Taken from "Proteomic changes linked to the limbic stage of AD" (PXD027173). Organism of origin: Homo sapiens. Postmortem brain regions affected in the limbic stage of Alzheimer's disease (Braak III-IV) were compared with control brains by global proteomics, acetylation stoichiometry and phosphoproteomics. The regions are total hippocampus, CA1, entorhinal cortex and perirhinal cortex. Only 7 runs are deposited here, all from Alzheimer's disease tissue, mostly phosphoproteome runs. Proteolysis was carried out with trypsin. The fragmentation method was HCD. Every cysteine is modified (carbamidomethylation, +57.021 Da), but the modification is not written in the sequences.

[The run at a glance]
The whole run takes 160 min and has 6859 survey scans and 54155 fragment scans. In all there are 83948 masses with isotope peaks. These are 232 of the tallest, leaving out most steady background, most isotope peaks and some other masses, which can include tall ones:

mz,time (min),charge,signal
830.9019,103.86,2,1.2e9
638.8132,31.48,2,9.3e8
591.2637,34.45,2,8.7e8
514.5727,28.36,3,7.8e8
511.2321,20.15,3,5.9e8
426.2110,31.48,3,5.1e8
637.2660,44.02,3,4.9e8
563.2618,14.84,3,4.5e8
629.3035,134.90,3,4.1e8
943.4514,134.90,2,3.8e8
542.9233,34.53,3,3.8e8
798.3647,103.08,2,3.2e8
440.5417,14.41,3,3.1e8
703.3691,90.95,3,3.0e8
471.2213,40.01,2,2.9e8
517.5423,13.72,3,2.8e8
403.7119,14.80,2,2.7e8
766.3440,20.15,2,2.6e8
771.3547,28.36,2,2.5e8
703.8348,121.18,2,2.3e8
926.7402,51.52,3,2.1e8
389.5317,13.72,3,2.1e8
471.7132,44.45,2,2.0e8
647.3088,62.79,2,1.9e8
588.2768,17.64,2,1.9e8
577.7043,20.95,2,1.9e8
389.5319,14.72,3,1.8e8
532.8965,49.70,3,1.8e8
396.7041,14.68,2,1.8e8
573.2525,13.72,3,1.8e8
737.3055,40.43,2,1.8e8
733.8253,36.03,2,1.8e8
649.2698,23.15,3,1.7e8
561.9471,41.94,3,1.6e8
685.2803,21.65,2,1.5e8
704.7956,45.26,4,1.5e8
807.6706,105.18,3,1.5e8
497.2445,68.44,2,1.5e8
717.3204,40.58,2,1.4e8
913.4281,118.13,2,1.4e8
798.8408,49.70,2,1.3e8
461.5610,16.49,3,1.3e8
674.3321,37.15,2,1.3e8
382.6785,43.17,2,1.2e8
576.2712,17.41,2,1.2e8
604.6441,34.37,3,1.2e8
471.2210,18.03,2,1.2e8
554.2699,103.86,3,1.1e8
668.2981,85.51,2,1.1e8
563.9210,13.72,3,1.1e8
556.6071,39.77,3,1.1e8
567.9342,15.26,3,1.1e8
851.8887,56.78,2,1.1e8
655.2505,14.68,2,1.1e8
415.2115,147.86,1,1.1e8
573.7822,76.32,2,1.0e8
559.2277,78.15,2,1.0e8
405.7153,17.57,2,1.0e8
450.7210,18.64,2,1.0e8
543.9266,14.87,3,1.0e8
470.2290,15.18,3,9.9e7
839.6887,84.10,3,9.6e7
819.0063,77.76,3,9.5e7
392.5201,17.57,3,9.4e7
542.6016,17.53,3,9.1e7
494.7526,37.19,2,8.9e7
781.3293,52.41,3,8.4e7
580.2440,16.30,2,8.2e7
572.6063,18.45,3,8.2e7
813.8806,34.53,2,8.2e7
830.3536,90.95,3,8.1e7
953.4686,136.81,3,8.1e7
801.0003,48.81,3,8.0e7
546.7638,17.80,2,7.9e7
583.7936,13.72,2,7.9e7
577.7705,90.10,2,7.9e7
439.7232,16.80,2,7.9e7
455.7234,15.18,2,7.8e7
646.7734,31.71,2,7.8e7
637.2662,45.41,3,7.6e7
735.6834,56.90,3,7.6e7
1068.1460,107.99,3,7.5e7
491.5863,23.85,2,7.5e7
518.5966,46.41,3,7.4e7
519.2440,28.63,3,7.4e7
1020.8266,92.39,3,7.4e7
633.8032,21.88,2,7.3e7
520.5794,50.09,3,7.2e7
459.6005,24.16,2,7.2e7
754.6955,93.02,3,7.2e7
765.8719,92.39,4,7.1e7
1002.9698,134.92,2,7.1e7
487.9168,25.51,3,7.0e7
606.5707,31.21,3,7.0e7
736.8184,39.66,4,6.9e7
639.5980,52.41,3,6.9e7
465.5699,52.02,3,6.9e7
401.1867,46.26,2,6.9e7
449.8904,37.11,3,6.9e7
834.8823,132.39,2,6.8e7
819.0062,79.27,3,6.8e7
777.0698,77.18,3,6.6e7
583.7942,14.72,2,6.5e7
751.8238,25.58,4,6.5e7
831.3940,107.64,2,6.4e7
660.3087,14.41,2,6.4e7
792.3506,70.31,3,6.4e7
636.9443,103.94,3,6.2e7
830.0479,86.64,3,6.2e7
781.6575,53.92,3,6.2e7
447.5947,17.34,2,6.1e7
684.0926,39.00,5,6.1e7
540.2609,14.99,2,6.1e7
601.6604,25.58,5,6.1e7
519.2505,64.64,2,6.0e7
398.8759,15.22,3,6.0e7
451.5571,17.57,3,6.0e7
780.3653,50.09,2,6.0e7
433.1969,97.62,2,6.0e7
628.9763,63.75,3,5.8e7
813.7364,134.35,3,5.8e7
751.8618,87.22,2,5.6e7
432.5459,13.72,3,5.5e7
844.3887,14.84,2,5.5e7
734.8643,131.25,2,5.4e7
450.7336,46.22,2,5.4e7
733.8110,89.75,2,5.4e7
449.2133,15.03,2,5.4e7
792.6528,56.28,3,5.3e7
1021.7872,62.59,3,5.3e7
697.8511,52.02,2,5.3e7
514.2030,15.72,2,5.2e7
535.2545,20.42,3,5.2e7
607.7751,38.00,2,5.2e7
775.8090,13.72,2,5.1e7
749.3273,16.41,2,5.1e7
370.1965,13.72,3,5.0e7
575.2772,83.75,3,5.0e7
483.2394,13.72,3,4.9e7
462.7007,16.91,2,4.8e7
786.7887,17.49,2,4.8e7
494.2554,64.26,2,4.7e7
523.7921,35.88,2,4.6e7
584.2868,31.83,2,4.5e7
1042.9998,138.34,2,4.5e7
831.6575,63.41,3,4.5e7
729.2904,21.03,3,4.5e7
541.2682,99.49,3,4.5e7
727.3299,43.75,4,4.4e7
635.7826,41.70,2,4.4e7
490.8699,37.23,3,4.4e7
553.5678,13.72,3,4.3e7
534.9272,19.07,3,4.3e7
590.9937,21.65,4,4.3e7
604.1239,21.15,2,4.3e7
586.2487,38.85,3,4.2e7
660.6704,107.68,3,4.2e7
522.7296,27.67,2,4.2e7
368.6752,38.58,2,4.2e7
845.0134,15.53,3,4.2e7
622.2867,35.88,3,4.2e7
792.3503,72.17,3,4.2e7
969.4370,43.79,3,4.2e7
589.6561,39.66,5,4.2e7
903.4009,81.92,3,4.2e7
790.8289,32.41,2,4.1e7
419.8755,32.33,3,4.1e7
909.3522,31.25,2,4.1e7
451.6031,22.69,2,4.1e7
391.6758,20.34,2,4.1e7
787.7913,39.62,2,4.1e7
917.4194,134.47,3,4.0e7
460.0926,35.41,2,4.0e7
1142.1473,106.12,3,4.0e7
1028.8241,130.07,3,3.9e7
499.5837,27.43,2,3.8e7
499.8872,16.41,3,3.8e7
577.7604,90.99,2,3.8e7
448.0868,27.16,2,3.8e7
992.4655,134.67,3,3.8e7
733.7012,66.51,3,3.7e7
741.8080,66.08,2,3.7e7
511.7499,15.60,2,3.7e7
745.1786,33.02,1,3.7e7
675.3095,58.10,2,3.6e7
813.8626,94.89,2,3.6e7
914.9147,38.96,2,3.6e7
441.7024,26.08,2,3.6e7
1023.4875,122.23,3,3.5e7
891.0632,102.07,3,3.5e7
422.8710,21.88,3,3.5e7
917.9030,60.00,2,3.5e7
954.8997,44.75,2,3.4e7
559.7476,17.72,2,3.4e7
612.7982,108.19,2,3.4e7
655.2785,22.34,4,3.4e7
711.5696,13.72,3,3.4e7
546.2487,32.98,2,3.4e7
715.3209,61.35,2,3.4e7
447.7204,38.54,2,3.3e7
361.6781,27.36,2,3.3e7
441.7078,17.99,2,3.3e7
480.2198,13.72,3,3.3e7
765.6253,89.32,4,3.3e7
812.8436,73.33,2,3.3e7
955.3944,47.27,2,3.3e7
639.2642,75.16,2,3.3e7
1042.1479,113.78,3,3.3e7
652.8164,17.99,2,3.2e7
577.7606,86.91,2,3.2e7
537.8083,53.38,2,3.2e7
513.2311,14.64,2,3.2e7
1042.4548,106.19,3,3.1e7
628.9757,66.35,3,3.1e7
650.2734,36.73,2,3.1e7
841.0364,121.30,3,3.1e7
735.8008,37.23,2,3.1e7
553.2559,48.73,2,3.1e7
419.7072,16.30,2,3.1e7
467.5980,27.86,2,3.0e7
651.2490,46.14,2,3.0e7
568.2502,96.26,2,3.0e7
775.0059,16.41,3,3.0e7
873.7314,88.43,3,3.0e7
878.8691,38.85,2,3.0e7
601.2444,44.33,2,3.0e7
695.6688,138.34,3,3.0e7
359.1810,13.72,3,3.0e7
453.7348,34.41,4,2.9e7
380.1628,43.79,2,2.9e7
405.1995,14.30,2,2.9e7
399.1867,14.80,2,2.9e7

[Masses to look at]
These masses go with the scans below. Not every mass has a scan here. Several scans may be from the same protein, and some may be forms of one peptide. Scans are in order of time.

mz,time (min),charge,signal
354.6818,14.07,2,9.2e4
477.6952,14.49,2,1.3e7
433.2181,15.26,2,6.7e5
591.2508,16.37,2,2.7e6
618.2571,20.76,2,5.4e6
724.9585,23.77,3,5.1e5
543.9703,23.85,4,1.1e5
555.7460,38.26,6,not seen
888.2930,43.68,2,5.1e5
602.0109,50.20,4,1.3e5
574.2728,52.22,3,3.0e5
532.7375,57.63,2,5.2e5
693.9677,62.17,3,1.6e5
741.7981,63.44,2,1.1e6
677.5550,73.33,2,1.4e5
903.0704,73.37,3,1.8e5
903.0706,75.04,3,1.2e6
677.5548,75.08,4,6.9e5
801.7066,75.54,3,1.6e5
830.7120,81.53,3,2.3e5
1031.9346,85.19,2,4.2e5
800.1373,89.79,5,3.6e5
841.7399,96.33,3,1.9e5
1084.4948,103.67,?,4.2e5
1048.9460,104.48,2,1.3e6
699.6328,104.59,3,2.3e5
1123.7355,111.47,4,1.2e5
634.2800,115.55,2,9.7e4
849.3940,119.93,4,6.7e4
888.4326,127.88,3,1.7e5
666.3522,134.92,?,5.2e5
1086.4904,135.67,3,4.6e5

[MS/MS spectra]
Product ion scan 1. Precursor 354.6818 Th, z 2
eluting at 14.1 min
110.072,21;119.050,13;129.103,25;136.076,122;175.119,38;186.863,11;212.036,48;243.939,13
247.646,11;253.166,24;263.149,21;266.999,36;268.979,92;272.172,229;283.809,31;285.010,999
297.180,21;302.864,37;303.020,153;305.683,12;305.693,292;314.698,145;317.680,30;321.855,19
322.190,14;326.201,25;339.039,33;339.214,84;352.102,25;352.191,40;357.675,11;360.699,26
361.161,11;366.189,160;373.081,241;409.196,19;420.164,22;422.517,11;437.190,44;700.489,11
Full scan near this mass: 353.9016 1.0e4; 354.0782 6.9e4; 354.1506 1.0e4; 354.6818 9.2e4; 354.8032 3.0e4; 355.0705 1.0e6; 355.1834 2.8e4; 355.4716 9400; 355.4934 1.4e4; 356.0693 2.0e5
Proposed sequence: GHAGNPR
Match confidence: 80%
Protein: Protein scribble homolog (SCRIB, Q14160), if the peptide is right
What each peak is:
y1 +R: 175.119
y2 +P: 272.172
b5: 437.190
b5-NH3: 420.164
a5: 409.196
imm. H: 110.072

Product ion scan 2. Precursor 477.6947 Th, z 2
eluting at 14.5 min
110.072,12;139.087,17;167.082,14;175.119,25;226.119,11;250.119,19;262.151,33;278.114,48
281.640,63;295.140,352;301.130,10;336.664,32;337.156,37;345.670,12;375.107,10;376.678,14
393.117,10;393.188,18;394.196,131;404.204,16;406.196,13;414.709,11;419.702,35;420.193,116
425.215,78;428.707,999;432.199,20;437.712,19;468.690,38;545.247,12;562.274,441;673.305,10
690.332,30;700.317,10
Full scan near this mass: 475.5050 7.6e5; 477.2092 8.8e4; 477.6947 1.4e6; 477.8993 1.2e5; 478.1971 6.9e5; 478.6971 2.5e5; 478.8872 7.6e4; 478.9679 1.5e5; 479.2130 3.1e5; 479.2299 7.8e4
Proposed sequence: S[+79.9663]PQHYSR
Match confidence: 99%
Protein: Actin-binding LIM protein 2 (ABLIM2, Q6H8Q1)
What each peak is:
y1 +R: 175.119
y2 +S: 262.151
y3 +Y: 425.215
y4 +H: 562.274
y4 2+: 281.640
y5 +Q: 690.332
y5 2+: 345.670
y6 2+ +P: 394.196
b3 +S[+79.9663]PQ: 393.117
y4-NH3: 545.247
y5-NH3: 673.305
y5-H2O 2+: 336.664
y5-NH3 2+: 337.156
b2-H3PO4: 167.082
b3-H3PO4: 295.140
b3-H2O: 375.107
b4-H3PO4: 432.199
prec-H3PO4 2+: 428.707
prec-H2O 2+: 468.690
int PQ: 226.119
int HY: 301.130
imm. H: 110.072

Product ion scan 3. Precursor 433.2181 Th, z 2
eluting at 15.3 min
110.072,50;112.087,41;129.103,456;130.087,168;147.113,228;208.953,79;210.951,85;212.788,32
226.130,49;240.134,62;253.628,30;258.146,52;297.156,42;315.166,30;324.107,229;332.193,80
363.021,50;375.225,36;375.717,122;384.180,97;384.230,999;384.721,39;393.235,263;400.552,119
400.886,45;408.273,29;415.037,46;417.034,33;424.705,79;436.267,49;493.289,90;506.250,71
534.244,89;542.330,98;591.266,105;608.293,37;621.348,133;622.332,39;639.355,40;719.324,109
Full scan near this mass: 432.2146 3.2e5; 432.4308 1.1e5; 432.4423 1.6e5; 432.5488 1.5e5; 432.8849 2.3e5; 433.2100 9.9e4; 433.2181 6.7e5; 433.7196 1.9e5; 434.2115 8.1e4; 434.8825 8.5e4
Proposed sequence: RS[+79.9663]PLGQK
Match confidence: 99%
Protein: Protein PMS2CL (PMS2CL, Q68D20) (or a close relative)
What each peak is:
y1 +K: 147.113
y3 +GQ: 332.193
y5 +PL: 542.330
b2 +RS[+79.9663]: 324.107
b4 +PL: 534.244
b5 +G: 591.266
b6 +Q: 719.324
y1-H2O: 129.103
y1-NH3: 130.087
y2-NH3: 258.146
y3-NH3: 315.166
b2-H3PO4: 226.130
b4-H3PO4: 436.267
b5-H3PO4: 493.289
b6-H3PO4: 621.348
a4: 506.250
prec-H3PO4 2+: 384.230
prec-NH3 2+: 424.705
imm. R-NH3: 112.087

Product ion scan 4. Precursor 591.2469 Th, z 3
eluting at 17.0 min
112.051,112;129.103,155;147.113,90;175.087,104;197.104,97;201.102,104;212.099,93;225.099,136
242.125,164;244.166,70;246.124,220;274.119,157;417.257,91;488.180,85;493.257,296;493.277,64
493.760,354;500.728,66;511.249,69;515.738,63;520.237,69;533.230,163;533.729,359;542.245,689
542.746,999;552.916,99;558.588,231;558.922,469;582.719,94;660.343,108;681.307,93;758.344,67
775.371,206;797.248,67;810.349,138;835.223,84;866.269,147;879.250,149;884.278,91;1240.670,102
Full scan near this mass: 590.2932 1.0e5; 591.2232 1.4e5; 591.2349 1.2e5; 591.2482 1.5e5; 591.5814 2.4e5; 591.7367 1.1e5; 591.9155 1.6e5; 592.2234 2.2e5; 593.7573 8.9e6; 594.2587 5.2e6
Proposed sequence: RS[+79.9663]DGEDGSLDQDNRK
Match confidence: 90%
Protein: Actin-binding LIM protein 2 (ABLIM2, Q6H8Q1)
What each peak is:
y1 +K: 147.113
y3 +NR: 417.257
y5 +QD: 660.343
y6 +D: 775.371
b7: 797.248
b8 +S: 884.278
y1-H2O: 129.103
y6-NH3: 758.344
b8-H2O: 866.269
prec-H3PO4 3+: 558.588

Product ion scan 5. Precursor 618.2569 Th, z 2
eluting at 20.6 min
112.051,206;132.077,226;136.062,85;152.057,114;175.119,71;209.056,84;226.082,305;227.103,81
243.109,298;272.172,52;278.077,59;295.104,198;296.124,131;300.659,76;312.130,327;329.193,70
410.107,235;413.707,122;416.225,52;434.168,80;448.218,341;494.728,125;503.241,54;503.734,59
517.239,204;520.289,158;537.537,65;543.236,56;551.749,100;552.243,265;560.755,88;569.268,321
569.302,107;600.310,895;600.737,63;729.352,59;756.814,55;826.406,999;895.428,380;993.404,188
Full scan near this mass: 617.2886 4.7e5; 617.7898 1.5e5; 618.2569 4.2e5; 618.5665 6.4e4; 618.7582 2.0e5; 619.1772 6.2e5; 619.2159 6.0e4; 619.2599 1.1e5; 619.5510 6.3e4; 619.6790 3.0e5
Proposed sequence: NQS[+79.9663]PEPSSGPR
Match confidence: 99%
Protein: Raftlin (RFTN1, Q14699)
What each peak is:
y1 +R: 175.119
y2 +P: 272.172
y3 +G: 329.193
y4 +S: 416.225
y6 +PS: 600.310
y6 2+: 300.659
y7 +E: 729.352
y8 +P: 826.406
y8 2+: 413.707
y9 +S[+79.9663]: 993.404
b2 +NQ: 243.109
b3 +S[+79.9663]: 410.107
y9-H3PO4: 895.428
y9-H3PO4 2+: 448.218
b2-NH3: 226.082
b3-H3PO4: 312.130
prec-H3PO4 2+: 569.268
int PE: 227.103

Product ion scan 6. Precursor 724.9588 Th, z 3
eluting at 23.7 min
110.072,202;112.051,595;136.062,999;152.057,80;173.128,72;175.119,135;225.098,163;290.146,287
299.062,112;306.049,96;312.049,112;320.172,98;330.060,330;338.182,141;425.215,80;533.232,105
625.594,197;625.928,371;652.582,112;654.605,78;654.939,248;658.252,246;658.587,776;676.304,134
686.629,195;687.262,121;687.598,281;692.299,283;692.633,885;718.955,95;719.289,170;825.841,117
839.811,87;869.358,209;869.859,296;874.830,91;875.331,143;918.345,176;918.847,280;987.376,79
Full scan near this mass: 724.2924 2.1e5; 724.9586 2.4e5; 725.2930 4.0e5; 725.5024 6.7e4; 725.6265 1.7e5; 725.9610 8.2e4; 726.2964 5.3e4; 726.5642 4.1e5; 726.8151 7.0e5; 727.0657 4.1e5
Proposed sequence: ISHSAGDRQS[+79.9663]YGEGDQDDR
Match confidence: 90%
Protein: Actin-binding LIM protein 2 (ABLIM2, Q6H8Q1)
What each peak is:
y1 +R: 175.119
y2 +D: 290.146
y4 +QD: 533.232
y15 2+: 874.830
y16 2+ +S: 918.345
y17 3+ +H: 658.252
y18 3+ +S: 687.262
b3 +ISH: 338.182
b4 +S: 425.215
y15-H3PO4 2+: 825.841
y16-H3PO4 2+: 869.358
b3-H2O: 320.172
a2: 173.128
prec-H3PO4 3+: 692.299
prec-H2O 3+: 718.955
prec-NH3 3+: 719.289
imm. H: 110.072
y18 3+ iso1: 687.598
y16-H3PO4 2+ iso1: 869.859
y15 2+ iso1: 875.331
y16 2+ iso1: 918.847

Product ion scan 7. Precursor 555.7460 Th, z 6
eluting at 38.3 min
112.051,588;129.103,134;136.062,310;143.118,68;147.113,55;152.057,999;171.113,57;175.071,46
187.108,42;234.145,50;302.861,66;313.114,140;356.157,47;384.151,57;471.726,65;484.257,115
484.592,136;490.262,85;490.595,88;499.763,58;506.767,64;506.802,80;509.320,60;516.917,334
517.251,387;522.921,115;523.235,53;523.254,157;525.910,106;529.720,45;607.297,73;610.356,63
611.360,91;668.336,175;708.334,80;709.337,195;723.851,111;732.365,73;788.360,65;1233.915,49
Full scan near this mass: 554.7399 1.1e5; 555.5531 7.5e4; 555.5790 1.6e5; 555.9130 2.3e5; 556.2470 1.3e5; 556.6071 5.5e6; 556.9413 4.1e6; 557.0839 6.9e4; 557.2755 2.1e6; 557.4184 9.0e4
Proposed sequence: no reliable match

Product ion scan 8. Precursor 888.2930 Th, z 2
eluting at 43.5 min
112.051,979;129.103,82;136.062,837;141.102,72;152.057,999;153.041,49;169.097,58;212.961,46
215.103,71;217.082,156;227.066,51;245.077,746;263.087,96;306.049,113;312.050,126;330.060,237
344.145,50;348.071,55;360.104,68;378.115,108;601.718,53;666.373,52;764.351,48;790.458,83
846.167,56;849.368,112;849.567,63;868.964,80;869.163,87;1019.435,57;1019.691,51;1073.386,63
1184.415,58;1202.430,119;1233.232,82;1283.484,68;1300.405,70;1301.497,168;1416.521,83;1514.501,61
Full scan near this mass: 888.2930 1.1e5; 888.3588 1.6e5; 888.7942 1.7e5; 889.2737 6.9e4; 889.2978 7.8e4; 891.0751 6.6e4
Proposed sequence: GGGSGGGEES[+79.9663]EGEEVDED
Match confidence: 55%
Lower-ranked matches: GGGS[+79.9663]GGGEESEGEEVDED 5%
The site of the modification is ambiguous.
Protein: Transcriptional regulator protein Pur-beta (PURB, Q96QR8), if the peptide is right
What each peak is under the best match:
y2 +ED: 263.087
y3 +D: 378.115
y2-H2O: 245.077
y3-H2O: 360.104

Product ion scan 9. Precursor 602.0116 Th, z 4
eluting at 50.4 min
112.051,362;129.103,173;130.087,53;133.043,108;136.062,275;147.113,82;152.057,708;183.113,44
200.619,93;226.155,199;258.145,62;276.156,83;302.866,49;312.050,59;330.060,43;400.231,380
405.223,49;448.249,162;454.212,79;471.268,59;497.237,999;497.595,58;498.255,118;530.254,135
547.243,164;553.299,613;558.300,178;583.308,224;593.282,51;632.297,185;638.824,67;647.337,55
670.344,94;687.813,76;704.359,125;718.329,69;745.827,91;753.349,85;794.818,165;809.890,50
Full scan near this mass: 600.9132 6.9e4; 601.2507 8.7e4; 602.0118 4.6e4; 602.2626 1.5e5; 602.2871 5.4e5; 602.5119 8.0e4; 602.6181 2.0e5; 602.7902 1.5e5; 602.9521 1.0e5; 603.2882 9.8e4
Proposed sequence: GDHAS[+79.9663]LENEKPGTGDVCSAPAGR
Match confidence: 50%
Lower-ranked matches: GDHASLENEKPGT[+79.9663]GDVCSAPAGR 10%
The site of the modification is ambiguous.
Protein: Raftlin (RFTN1, Q14699), if the peptide is right
What each peak is under the best match:
y4: 400.231
y4 2+: 200.619
y5 +A: 471.268
y6 +S: 558.300
y7 +C: 718.329
b15 2+: 794.818
b15-H3PO4 2+: 745.827
imm. C(cam): 133.043

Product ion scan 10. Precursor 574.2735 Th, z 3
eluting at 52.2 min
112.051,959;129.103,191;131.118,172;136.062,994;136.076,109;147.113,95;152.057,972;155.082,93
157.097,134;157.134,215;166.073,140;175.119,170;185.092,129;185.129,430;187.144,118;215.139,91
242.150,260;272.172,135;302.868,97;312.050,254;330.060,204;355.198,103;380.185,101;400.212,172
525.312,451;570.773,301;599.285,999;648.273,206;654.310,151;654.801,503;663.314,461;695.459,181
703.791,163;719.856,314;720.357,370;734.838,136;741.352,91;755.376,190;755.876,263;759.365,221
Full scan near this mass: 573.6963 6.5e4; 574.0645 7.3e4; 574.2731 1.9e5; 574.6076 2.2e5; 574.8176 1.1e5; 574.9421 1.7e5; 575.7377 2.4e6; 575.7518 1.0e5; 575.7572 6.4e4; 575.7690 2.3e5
Proposed sequence: LAIQGPEDS[+79.9663]PSRQSR
Match confidence: 60%
Lower-ranked matches: LAIQGPEDSPSRQS[+79.9663]R 20%; LAIQGPEDSPS[+79.9663]RQSR 15%
The site of the modification is ambiguous.
Protein: Myeloid leukemia factor 2 (MLF2, Q15773)
What each peak is under the best match:
y1 +R: 175.119
y11 2+: 648.273
b2 +LA: 185.129
y7-H3PO4 2+: 400.212
y10-H3PO4 2+: 570.773
y11-H3PO4 2+: 599.285
y12-H3PO4 2+: 663.314
y12-NH3 2+: 703.791
y13-H3PO4 2+: 719.856
y14-H3PO4 2+: 755.376
a2: 157.134
y13-H3PO4 2+ iso1: 720.357
y14-H3PO4 2+ iso1: 755.876

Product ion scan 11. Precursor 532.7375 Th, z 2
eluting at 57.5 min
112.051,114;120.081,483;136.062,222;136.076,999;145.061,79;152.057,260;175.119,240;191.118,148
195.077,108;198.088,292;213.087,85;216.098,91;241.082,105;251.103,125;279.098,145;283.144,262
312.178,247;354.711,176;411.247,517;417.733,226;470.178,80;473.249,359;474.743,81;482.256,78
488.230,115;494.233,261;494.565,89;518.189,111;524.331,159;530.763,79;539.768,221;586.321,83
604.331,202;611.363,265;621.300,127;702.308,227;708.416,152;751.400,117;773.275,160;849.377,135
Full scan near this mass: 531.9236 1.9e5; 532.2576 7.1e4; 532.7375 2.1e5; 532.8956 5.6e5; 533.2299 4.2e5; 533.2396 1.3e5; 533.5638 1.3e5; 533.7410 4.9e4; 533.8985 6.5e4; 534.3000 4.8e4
Proposed sequence: GSAFSTSIS[+79.9663]K
Match confidence: 65%
Lower-ranked matches: GSAFSTS[+79.9663]ISK 15%; GSAFS[+79.9663]TSISK 5%
The site of the modification is ambiguous.
Protein: Phenylalanine--tRNA ligase alpha subunit (FARSA, Q9Y285)
What each peak is under the best match:
y6: 702.308
y7 +F: 849.377
b2 +GS: 145.061
b3 +A: 216.098
y6-H3PO4: 604.331
y7-H3PO4: 751.400
b3-H2O: 198.088
imm. F: 120.081

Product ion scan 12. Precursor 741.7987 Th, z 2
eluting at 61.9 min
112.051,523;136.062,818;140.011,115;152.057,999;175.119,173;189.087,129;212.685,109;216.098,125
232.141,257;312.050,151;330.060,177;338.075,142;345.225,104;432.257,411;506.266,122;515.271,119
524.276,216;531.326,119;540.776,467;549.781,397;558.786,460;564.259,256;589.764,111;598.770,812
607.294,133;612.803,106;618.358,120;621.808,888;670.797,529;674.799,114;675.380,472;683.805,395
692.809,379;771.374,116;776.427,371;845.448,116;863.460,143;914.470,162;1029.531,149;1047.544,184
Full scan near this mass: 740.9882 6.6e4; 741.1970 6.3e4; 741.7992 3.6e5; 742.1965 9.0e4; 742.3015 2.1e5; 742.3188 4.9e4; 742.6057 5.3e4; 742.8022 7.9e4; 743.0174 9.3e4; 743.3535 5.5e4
Proposed sequence: TSS[+79.9663]PS[+79.9663]STGSVSLGR
Match confidence: 60%
Lower-ranked matches: TS[+79.9663]S[+79.9663]PSSTGSVSLGR 25%; TSS[+79.9663]PSS[+79.9663]TGSVSLGR 5%; T[+79.9663]SS[+79.9663]PSSTGSVSLGR 5%
The site of the modification is ambiguous.
Protein: Actin-binding LIM protein 2 (ABLIM2, Q6H8Q1)
What each peak is under the best match:
y1 +R: 175.119
y2 +G: 232.141
y3 +L: 345.225
y4 +S: 432.257
y5 +V: 531.326
y6 +S: 618.358
y7 +G: 675.380
y8 +T: 776.427
y9 +S: 863.460
y11 2+ +PS[+79.9663]: 564.259
b2 +TS: 189.087
y9-H2O: 845.448
y11-H3PO4: 1029.531
y11-H3PO4 2+: 515.271
y12-H3PO4 2+: 598.770
b3-H2O: 338.075
prec-H3PO4 2+: 692.809

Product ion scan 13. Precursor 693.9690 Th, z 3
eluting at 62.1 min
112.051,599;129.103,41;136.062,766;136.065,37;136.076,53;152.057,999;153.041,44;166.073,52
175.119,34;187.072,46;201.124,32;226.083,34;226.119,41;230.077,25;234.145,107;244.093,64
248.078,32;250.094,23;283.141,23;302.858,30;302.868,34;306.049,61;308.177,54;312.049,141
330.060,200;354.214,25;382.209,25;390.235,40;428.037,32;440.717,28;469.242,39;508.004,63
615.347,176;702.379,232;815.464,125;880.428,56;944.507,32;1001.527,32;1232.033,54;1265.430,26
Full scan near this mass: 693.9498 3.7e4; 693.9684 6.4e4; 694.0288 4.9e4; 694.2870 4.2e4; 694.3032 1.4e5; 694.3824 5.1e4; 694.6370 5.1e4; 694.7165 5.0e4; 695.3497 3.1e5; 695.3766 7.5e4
Proposed sequence: QPSS[+79.9663]PSGEGDGGELSPQGVSK
Match confidence: 60%
Lower-ranked matches: QPS[+79.9663]SPSGEGDGGELSPQGVSK 20%; QPSSPS[+79.9663]GEGDGGELSPQGVSK 10%
The site of the modification is ambiguous.
Protein: Raftlin (RFTN1, Q14699)
What each peak is under the best match:
y2 +SK: 234.145
y4 +GV: 390.235
y6 +PQ: 615.347
y6 2+: 308.177
y7 +S: 702.379
y8 +L: 815.464
y9 +E: 944.507
y10 +G: 1001.527
b2 +QP: 226.119
b13: 1265.430
y1-H2O: 129.103

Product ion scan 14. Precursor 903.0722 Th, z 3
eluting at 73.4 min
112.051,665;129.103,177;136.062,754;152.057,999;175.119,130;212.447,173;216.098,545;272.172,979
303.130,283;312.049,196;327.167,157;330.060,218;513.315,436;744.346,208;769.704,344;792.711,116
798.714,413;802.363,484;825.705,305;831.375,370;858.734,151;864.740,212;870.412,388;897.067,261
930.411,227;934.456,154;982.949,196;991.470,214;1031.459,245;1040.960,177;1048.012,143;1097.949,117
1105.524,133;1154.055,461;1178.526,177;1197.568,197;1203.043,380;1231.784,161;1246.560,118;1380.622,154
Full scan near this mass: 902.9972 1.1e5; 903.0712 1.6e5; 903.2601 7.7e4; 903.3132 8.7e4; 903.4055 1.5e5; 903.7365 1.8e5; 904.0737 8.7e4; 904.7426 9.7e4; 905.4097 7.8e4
Proposed sequence: TNSPDLDTQS[+79.9663]LSHSSGTDRDPLQR
Match confidence: 20%
Lower-ranked matches: TNSPDLDTQSLS[+79.9663]HSSGTDRDPLQR 20%; TNSPDLDTQSLSHS[+79.9663]SGTDRDPLQR 15%; TNSPDLDTQSLSHSS[+79.9663]GTDRDPLQR 15%
The site of the modification is ambiguous.
Protein: Actin-binding LIM protein 2 (ABLIM2, Q6H8Q1), if the peptide is right
What each peak is under the best match:
y1 +R: 175.119
y4 +PLQ: 513.315
y17 2+: 982.949
y21 2+: 1203.043
y21 3+: 802.363
y22 2+ +S: 1246.560
y22 3+: 831.375
b2 +TN: 216.098
b3 +S: 303.130
b20 2+: 1097.949
y18-H3PO4 2+: 991.470
y18-H2O 2+: 1031.459
y19-H3PO4 2+: 1048.012
y20-H3PO4 2+: 1105.524
y21-H3PO4 2+: 1154.055
y22-H3PO4 2+: 1197.568
prec-H3PO4 3+: 870.412
prec-H2O 3+: 897.067

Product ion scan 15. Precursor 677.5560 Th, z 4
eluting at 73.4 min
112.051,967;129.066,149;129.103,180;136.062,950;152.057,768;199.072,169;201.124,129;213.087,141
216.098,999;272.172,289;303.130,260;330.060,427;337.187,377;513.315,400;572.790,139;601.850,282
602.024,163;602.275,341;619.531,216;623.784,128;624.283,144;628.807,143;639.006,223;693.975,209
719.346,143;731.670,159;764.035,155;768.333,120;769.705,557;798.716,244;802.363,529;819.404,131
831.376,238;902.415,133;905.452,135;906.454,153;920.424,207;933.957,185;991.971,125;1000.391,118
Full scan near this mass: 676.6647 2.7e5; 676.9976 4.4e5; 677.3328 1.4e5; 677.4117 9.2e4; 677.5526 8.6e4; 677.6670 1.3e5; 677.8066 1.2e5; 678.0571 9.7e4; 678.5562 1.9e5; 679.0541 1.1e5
Proposed sequence: TNSPDLDTQSLS[+79.9663]HSSGTDRDPLQR
Match confidence: 55%
Lower-ranked matches: TNSPDLDTQSLSHS[+79.9663]SGTDRDPLQR 25%
The site of the modification is ambiguous.
Protein: Actin-binding LIM protein 2 (ABLIM2, Q6H8Q1)
What each peak is under the best match:
y4: 513.315
y10 2+: 572.790
y13 2+ +S[+79.9663]HS: 768.333
y18 3+: 693.975
y19 3+ +L: 731.670
y21 3+ +PD: 802.363
y21 4+: 602.024
y22 3+ +S: 831.376
y22 4+: 623.784
b2 +TN: 216.098
b3 +S: 303.130
y13-H3PO4 2+: 719.346
y15-H3PO4 2+: 819.404
y17-H3PO4 2+: 933.957
b2-NH3: 199.072
y21 4+ iso1: 602.275

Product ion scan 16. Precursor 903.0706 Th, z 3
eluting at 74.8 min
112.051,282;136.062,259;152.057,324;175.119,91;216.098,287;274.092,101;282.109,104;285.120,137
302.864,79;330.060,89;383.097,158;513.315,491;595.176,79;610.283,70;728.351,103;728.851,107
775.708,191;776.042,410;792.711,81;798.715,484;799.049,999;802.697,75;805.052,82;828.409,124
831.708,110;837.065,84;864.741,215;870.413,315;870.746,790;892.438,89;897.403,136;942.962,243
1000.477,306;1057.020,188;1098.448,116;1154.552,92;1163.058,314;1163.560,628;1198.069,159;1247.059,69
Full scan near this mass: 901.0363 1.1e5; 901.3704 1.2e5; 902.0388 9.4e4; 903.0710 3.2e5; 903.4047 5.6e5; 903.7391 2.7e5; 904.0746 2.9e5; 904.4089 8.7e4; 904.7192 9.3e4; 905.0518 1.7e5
Proposed sequence: TNS[+79.9663]PDLDTQSLSHSSGTDRDPLQR
Match confidence: 90%
Protein: Actin-binding LIM protein 2 (ABLIM2, Q6H8Q1)
What each peak is:
y1 +R: 175.119
y4 +PLQ: 513.315
y13 2+: 728.351
y15 2+ +SL: 828.409
y16 2+ +Q: 892.438
y17 2+ +T: 942.962
y18 2+ +D: 1000.477
y19 2+ +L: 1057.020
y21 2+ +PD: 1163.058
y21 3+: 775.708
b2 +TN: 216.098
b3 +S[+79.9663]: 383.097
b5 +PD: 595.176
b3-H3PO4: 285.120
b6-H3PO4: 610.283
prec-H3PO4 3+: 870.413
prec-NH3 3+: 897.403
y13 2+ iso1: 728.851
y21 3+ iso1: 776.042
prec-H3PO4 3+ iso1: 870.746
y21 2+ iso1: 1163.560

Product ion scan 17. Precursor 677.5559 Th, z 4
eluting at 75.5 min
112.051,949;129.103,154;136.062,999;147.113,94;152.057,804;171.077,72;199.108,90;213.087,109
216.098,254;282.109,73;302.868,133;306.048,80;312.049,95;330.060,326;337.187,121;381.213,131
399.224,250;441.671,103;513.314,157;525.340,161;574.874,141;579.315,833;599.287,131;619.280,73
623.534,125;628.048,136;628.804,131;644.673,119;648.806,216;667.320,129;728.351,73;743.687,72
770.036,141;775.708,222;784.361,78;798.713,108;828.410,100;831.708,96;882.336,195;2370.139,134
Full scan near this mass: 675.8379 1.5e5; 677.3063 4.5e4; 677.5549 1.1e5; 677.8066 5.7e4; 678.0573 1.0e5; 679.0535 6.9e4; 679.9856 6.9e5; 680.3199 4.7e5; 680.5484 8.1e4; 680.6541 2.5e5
The same neutral mass as scan 16, at another charge. The peaks in common include that scan's b2, y4, y13 2+, y15 2+ and y21 3+.
Proposed sequence: TNS[+79.9663]PDLDTQSLSHSSGTDRDPLQR
Match confidence: 85%
Protein: Actin-binding LIM protein 2 (ABLIM2, Q6H8Q1)
What each peak is:
y4: 513.314
y13 2+: 728.351
y15 2+ +SL: 828.410
y18 3+ +DTQ: 667.320
y21 3+ +PDL: 775.708
b2 +TN: 216.098

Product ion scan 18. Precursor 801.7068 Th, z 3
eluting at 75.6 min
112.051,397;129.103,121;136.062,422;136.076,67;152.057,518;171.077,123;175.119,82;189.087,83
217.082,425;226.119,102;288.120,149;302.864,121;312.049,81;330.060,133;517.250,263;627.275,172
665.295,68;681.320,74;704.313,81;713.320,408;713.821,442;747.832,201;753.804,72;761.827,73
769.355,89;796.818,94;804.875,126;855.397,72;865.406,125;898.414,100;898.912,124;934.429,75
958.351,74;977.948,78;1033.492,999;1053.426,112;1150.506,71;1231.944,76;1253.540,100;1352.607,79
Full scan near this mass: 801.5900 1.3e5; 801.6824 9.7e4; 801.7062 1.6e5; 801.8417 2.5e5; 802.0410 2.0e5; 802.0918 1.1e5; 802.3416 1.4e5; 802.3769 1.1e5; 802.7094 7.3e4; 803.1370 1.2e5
Proposed sequence: ETRTS[+79.9663]SESIISVPASSTSGSPSR
Match confidence: 20%
Lower-ranked matches: ETRTSS[+79.9663]ESIISVPASSTSGSPSR 20%; ET[+79.9663]RTSSESIISVPASSTSGSPSR 10%; ETRT[+79.9663]SSESIISVPASSTSGSPSR 10%
The site of the modification is ambiguous.
Protein: Actin-binding LIM protein 2 (ABLIM2, Q6H8Q1), if the peptide is right
What each peak is under the best match:
y1 +R: 175.119
y9: 865.406
y11 +PA: 1033.492
y11 2+: 517.250
b8: 958.351
b9-H2O: 1053.426
b11-H2O: 1253.540
b11-H2O 2+: 627.275
b12-H2O: 1352.607
b17-H2O 2+: 898.414
b17-H2O 2+ iso1: 898.912

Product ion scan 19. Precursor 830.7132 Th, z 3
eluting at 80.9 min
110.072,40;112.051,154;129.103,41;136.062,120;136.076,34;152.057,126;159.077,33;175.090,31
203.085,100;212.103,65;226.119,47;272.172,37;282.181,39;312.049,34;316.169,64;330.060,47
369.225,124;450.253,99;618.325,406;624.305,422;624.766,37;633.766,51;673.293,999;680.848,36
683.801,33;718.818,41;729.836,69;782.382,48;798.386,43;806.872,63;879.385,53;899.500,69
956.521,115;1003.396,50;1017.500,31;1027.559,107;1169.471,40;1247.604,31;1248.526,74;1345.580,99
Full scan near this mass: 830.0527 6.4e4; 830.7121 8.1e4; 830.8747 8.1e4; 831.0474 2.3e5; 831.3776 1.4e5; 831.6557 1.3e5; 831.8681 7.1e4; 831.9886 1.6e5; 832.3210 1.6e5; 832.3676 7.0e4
Proposed sequence: GTAEDEERDPS[+79.9663]PVAGPALPPNYK
Match confidence: 90%
Protein: GPALPP motifs-containing protein 1 (GPALPP1, Q8IXQ4)
What each peak is:
y5: 618.325
y8 +PAL: 899.500
y8 2+: 450.253
y9 +G: 956.521
y10 +A: 1027.559
b2 +GT: 159.077
b9: 1003.396
y1-H2O: 129.103
y19-H3PO4 2+: 1017.500
b3-H2O: 212.103
b11-H3PO4: 1169.471
b12-H3PO4 2+: 633.766
b14-H3PO4 2+: 718.818
int AGP: 226.119
int PAL: 282.181
imm. Y: 136.076

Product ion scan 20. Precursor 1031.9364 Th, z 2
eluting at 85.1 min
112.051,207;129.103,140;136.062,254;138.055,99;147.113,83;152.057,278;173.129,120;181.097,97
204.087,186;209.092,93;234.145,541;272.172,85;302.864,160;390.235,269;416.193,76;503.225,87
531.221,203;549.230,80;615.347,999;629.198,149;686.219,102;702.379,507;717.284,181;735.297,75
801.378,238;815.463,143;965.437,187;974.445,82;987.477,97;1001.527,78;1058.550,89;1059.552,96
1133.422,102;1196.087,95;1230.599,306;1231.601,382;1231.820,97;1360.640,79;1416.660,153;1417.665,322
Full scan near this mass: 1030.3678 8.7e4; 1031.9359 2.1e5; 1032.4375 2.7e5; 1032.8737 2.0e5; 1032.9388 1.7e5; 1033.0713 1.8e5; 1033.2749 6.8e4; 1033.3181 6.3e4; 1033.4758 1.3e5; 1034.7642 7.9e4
Proposed sequence: [-17.0265]-QPSS[+79.9663]PSGEGDGGELSPQGVSK
Match confidence: 70%
Lower-ranked matches: [-17.0265]-QPS[+79.9663]SPSGEGDGGELSPQGVSK 20%; [-17.0265]-QPSSPS[+79.9663]GEGDGGELSPQGVSK 5%
The site of the modification is ambiguous.
Protein: Raftlin (RFTN1, Q14699)
What each peak is under the best match:
y1 +K: 147.113
y2 +S: 234.145
y4 +GV: 390.235
y6 +PQ: 615.347
y7 +S: 702.379
y8 +L: 815.463
y10 +GE: 1001.527
y11 +G: 1058.550
y13 +GD: 1230.599
y15 +GE: 1416.660
b2 +[-17.0265]-QP: 209.092
y1-H2O: 129.103
b6-H3PO4: 549.230
b6-H2O: 629.198
b7-H2O: 686.219
b8-H3PO4: 735.297
a2: 181.097
y11 iso1: 1059.552
y13 iso1: 1231.601

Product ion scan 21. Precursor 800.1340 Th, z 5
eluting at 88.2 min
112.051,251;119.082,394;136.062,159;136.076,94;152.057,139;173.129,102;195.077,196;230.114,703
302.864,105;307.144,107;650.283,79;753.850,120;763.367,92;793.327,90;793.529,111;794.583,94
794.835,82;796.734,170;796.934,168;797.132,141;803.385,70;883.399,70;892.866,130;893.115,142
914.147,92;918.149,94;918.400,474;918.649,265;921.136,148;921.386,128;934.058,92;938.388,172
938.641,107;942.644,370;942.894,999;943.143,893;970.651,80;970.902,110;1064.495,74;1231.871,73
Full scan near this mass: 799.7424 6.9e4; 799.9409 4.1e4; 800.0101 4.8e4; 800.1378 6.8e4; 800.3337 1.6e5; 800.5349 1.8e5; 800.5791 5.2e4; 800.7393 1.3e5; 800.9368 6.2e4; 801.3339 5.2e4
Proposed sequence: no confident match

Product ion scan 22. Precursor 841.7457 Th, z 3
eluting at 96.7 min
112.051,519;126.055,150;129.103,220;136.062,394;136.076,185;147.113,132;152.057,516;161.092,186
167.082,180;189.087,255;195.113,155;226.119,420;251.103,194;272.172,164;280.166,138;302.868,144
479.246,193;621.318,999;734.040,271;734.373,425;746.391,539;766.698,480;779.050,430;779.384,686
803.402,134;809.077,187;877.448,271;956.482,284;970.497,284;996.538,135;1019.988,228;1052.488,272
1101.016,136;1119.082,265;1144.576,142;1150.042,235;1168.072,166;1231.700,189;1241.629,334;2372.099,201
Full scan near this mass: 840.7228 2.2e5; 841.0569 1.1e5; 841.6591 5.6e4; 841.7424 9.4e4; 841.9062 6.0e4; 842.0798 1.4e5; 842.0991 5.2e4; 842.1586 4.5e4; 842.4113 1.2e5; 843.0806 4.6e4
Proposed sequence: STPSLSVLS[+79.9663]DSKPPPSTYQQAPR
Match confidence: 55%
Lower-ranked matches: STPSLSVLSDS[+79.9663]KPPPSTYQQAPR 30%
The site of the modification is ambiguous.
Protein: Actin-binding LIM protein 2 (ABLIM2, Q6H8Q1)
What each peak is under the best match:
y2 +PR: 272.172
y10: 1144.576
y11 +P: 1241.629
y11 2+: 621.318
y21 2+: 1168.072
y21 3+: 779.050
b2 +ST: 189.087
y16-H3PO4 2+: 877.448
y18-H3PO4 2+: 970.497
y21-H3PO4 2+: 1119.082
a2: 161.092
prec-H3PO4 3+: 809.077
imm. Y: 136.076
y21 3+ iso1: 779.384

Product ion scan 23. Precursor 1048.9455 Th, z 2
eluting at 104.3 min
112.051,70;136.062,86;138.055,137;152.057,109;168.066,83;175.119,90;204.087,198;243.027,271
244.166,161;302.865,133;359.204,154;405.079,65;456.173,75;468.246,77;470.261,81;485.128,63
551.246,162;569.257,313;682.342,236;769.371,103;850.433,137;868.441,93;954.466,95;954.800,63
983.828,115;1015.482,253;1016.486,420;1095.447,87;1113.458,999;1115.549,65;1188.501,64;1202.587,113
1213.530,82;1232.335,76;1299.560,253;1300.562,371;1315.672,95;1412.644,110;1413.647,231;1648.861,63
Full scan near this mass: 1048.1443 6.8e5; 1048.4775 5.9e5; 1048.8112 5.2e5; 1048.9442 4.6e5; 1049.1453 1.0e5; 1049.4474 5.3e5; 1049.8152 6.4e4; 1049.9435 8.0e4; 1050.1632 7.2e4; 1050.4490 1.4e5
Proposed sequence: TS[+79.9663]SESIISVPASSTSGS[+79.9663]PSR
Match confidence: 25%
Lower-ranked matches: T[+79.9663]SSESIISVPASSTSGS[+79.9663]PSR 20%; TSS[+79.9663]ESIISVPASSTSGS[+79.9663]PSR 15%
The site of the modification is ambiguous.
Protein: Actin-binding LIM protein 2 (ABLIM2, Q6H8Q1), if the peptide is right
What each peak is under the best match:
y1 +R: 175.119
y3 +PS: 359.204
y11: 1113.458
y13 +SV: 1299.560
y14 +I: 1412.644
b4: 485.128
y11-H3PO4: 1015.482
y11-H2O: 1095.447
y13 iso1: 1300.562

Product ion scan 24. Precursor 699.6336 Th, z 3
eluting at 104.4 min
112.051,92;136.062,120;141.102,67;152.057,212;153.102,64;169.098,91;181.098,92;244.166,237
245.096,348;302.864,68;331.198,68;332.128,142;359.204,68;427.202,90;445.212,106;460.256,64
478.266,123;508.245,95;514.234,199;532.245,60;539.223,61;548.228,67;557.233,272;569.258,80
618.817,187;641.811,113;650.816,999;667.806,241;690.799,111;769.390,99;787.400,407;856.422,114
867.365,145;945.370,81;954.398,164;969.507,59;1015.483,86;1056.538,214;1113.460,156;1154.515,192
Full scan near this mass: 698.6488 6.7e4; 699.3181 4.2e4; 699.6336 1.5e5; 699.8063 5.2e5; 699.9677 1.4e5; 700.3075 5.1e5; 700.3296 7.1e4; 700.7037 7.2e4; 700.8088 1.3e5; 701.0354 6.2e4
Proposed sequence: TSSES[+79.9663]IISVPASSTSGS[+79.9663]PSR
Match confidence: 10%
Lower-ranked matches: TS[+79.9663]SESIISVPASSTSGS[+79.9663]PSR 10%; TSSESIIS[+79.9663]VPASSTSGS[+79.9663]PSR 5%; TSS[+79.9663]ESIISVPASSTSGS[+79.9663]PSR 5%
The site of the modification is ambiguous.
Protein: Actin-binding LIM protein 2 (ABLIM2, Q6H8Q1), if the peptide is right
What each peak is under the best match:
y3 +PSR: 359.204
y9: 945.370
y11 +PA: 1113.460
y11 2+: 557.233
y11-H3PO4: 1015.483
y11-H3PO4 2+: 508.245
y11-H2O 2+: 548.228
b8-H2O: 867.365

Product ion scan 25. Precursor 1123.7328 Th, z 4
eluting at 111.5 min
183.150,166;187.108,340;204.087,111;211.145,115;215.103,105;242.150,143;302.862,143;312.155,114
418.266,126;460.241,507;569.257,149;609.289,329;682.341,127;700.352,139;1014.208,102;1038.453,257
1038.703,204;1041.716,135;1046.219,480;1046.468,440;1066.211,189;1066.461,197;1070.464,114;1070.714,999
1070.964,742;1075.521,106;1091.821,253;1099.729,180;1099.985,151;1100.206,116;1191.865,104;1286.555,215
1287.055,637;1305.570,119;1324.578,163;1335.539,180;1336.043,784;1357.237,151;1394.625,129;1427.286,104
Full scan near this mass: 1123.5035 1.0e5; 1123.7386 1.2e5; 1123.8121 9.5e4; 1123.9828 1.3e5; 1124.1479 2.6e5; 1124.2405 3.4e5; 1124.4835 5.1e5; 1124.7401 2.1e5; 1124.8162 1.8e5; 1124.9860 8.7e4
Proposed sequence: no peptide assigned

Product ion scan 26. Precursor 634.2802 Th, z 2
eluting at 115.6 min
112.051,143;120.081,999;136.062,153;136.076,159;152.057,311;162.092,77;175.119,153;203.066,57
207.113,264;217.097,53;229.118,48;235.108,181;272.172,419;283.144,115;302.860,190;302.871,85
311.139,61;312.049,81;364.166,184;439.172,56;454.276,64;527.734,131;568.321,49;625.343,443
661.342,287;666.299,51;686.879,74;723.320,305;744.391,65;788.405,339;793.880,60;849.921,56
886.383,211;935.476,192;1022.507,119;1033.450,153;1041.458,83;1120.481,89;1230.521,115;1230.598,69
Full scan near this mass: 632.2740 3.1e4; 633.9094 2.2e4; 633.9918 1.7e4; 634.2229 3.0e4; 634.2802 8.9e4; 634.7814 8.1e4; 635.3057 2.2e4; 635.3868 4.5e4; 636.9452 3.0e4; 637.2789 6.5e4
Proposed sequence: FSFYGNLS[+79.9663]PR
Match confidence: 99%
Protein: Signal-induced proliferation-associated 1-like protein 2 (SIPA1L2, Q9P2F8)
What each peak is:
y1 +R: 175.119
y2 +P: 272.172
y3 +S[+79.9663]: 439.172
y5 +NL: 666.299
y6 +G: 723.320
y7 +Y: 886.383
y8 +F: 1033.450
y9 +S: 1120.481
b2 +FS: 235.108
y4-H3PO4: 454.276
y5-H3PO4: 568.321
y6-H3PO4: 625.343
y7-H3PO4: 788.405
y8-H3PO4: 935.476
y9-H3PO4: 1022.507
b2-H2O: 217.097
b3-H2O: 364.166
a2: 207.113
int FY-CO: 283.144
int FY: 311.139
imm. F: 120.081
imm. Y: 136.076

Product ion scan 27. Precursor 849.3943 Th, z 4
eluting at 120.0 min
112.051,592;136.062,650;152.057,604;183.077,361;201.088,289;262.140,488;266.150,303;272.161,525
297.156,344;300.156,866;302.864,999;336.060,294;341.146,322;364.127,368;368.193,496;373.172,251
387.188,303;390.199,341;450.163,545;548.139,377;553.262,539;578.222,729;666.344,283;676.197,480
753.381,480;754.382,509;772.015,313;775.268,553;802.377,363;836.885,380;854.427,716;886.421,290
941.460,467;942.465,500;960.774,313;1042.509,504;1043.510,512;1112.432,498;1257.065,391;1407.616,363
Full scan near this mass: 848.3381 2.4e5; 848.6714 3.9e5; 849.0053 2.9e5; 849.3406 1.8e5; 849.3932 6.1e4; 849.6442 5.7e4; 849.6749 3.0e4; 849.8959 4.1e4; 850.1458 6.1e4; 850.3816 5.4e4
Proposed sequence: [+42.0106]-SAVSQPQAAPSPLEKS[+79.9663]PSTAILCNTCGNVCK
Match confidence: 25%
Lower-ranked matches: [+42.0106]-SAVSQPQAAPS[+79.9663]PLEKSPSTAILCNTCGNVCK 25%; [+42.0106]-SAVSQPQAAPSPLEKSPS[+79.9663]TAILCNTCGNVCK 5%
The site of the modification is ambiguous.
Protein: Actin-binding LIM protein 2 (ABLIM2, Q6H8Q1), if the peptide is right
What each peak is under the best match:
y9: 1112.432
y22 2+: 1257.065
y26 3+: 960.774
b2 +[+42.0106]-SA: 201.088
b3 +V: 300.156
b4 +S: 387.188
b2-H2O: 183.077
a3: 272.161

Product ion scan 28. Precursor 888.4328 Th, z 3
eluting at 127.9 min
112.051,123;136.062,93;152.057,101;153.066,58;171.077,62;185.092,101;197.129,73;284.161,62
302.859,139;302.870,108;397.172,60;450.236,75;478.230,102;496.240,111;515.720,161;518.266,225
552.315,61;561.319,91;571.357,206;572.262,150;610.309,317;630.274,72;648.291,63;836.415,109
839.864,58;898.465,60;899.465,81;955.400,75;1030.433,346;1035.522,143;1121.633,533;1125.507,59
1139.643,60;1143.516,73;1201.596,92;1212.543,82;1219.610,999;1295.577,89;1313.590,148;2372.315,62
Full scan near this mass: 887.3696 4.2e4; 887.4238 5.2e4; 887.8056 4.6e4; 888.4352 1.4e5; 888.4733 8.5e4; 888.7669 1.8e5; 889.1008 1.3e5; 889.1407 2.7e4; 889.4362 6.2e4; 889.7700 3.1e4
Proposed sequence: EPTSVSENEGISTIPSPVTS[+79.9663]PVLSR
Match confidence: 55%
Lower-ranked matches: EPTSVSENEGISTIPSPVT[+79.9663]SPVLSR 5%
The site of the modification is ambiguous.
Protein: Phospholipase DDHD1 (DDHD1, Q8NEL9), if the peptide is right
What each peak is under the best match:
y5: 571.357
y9: 1035.522
y9 2+: 518.266
y11 +PS: 1219.610
y11 2+: 610.309
b10: 1030.433
b11 +I: 1143.516
y11-H3PO4: 1121.633
y11-H2O: 1201.596
y11-H3PO4 2+: 561.319
b4-H2O: 397.172
b5-H2O: 496.240
b9-H2O: 955.400
b11-H2O: 1125.507
b12-H2O: 1212.543
b13-H2O: 1313.590
int PS: 185.092
int PV: 197.129
int SPV: 284.161

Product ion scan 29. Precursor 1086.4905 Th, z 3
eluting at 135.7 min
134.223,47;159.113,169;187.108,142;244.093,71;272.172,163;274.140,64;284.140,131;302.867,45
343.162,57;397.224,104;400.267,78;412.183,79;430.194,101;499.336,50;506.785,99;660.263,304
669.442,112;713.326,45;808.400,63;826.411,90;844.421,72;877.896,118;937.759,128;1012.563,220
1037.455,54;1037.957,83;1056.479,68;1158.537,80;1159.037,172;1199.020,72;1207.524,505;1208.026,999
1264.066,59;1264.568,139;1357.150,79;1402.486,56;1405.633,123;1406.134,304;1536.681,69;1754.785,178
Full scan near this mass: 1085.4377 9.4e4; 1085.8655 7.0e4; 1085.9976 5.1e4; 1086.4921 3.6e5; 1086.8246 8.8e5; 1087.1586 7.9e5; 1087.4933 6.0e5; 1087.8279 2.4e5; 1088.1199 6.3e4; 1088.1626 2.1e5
Proposed sequence: SVSSSPWLPQDGFDPSDY[+79.9663]AEPMDAVVKPR
Match confidence: 70%
Lower-ranked matches: SVSSSPWLPQDGFDPS[+79.9663]DYAEPMDAVVKPR 20%
The site of the modification is ambiguous.
Protein: Rho GTPase-activating protein 35 (ARHGAP35, Q9NRY4)
What each peak is under the best match:
y2 +PR: 272.172
y3 +K: 400.267
y4 +V: 499.336
y6 +AV: 669.442
y9 +PMD: 1012.563
y9 2+: 506.785
y15: 1754.785
y15 2+: 877.896
y18 2+ +GFD: 1037.455
y21 2+ +PQD: 1207.524
y22 2+ +L: 1264.066
y24 2+ +PW: 1405.633
b2 +SV: 187.108
b3 +S: 274.140
b8: 844.421
y21-NH3 2+: 1199.020
b4-H2O: 343.162
b5-H2O: 430.194
b7-H2O: 713.326
b8-H2O: 826.411
a2: 159.113
int QD: 244.093
int PW: 284.140
int PWL: 397.224
int PQDGFD: 660.263
y18 2+ iso1: 1037.957
y21 2+ iso1: 1208.026
y22 2+ iso1: 1264.568
y24 2+ iso1: 1406.134

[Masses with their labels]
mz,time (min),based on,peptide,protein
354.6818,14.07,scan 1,GHAGNPR (uncertain),"SCRIB, if the peptide is right"
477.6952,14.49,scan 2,S[+79.9663]PQHYSR,ABLIM2
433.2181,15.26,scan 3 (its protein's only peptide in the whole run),RS[+79.9663]PLGQK,PMS2CL (or a close relative) (rests on one peptide)
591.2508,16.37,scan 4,RS[+79.9663]DGEDGSLDQDNRK,ABLIM2
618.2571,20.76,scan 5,NQS[+79.9663]PEPSSGPR,RFTN1
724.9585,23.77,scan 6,ISHSAGDRQS[+79.9663]YGEGDQDDR,ABLIM2
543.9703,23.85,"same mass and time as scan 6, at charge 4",ISHSAGDRQS[+79.9663]YGEGDQDDR,ABLIM2
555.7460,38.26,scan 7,unknown,-
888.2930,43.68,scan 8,GGGSGGGEES[+79.9663]EGEEVDED (uncertain),"PURB, if the peptide is right"
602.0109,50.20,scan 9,GDHAS[+79.9663]LENEKPGTGDVCSAPAGR (uncertain),"RFTN1, if the peptide is right"
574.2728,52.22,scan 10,LAIQGPEDS[+79.9663]PSRQSR (site uncertain),MLF2
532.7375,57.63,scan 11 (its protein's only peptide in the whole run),GSAFSTSIS[+79.9663]K (site uncertain),FARSA (rests on one peptide)
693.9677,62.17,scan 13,QPSS[+79.9663]PSGEGDGGELSPQGVSK (site uncertain),RFTN1
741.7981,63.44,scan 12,TSS[+79.9663]PS[+79.9663]STGSVSLGR (site uncertain),ABLIM2
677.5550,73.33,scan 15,TNSPDLDTQSLS[+79.9663]HSSGTDRDPLQR (site uncertain),ABLIM2
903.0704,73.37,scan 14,TNSPDLDTQS[+79.9663]LSHSSGTDRDPLQR (only a guess),"ABLIM2, if the peptide is right"
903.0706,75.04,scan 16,TNS[+79.9663]PDLDTQSLSHSSGTDRDPLQR,ABLIM2
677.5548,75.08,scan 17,TNS[+79.9663]PDLDTQSLSHSSGTDRDPLQR,ABLIM2
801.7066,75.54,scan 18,ETRTS[+79.9663]SESIISVPASSTSGSPSR (only a guess),"ABLIM2, if the peptide is right"
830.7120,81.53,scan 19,GTAEDEERDPS[+79.9663]PVAGPALPPNYK,GPALPP1
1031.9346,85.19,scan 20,[-17.0265]-QPSS[+79.9663]PSGEGDGGELSPQGVSK (site uncertain),RFTN1
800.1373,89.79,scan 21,unknown,-
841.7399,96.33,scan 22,STPSLSVLS[+79.9663]DSKPPPSTYQQAPR (site uncertain),ABLIM2
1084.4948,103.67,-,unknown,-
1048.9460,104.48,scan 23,TS[+79.9663]SESIISVPASSTSGS[+79.9663]PSR (only a guess),"ABLIM2, if the peptide is right"
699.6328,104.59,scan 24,TSSES[+79.9663]IISVPASSTSGS[+79.9663]PSR (only a guess),"ABLIM2, if the peptide is right"
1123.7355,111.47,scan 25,unknown,-
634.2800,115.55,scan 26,FSFYGNLS[+79.9663]PR,SIPA1L2
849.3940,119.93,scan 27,[+42.0106]-SAVSQPQAAPSPLEKS[+79.9663]PSTAILCNTCGNVCK (only a guess),"ABLIM2, if the peptide is right"
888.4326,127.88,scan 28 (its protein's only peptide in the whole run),EPTSVSENEGISTIPSPVTS[+79.9663]PVLSR (uncertain),"DDHD1, if the peptide is right (rests on one peptide)"
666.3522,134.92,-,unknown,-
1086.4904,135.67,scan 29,SVSSSPWLPQDGFDPSDY[+79.9663]AEPMDAVVKPR (site uncertain),ARHGAP35

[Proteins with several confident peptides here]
- Scans 2, 4, 6, 12, 15, 16, 17 and 22: 6 peptides of Actin-binding LIM protein 2 (ABLIM2, Q6H8Q1). These scans cover residues 337-355, 362-375, 382-388, 396-418, 445-459 and 474-497 of its 611 residues. Scans 14, 18, 23, 24 and 27 may belong here too.
- Scans 5, 13 and 20: 2 peptides of Raftlin (RFTN1, Q14699). These scans cover residues 218-228 and 236-256 of its 578 residues. Scan 9 may belong here too.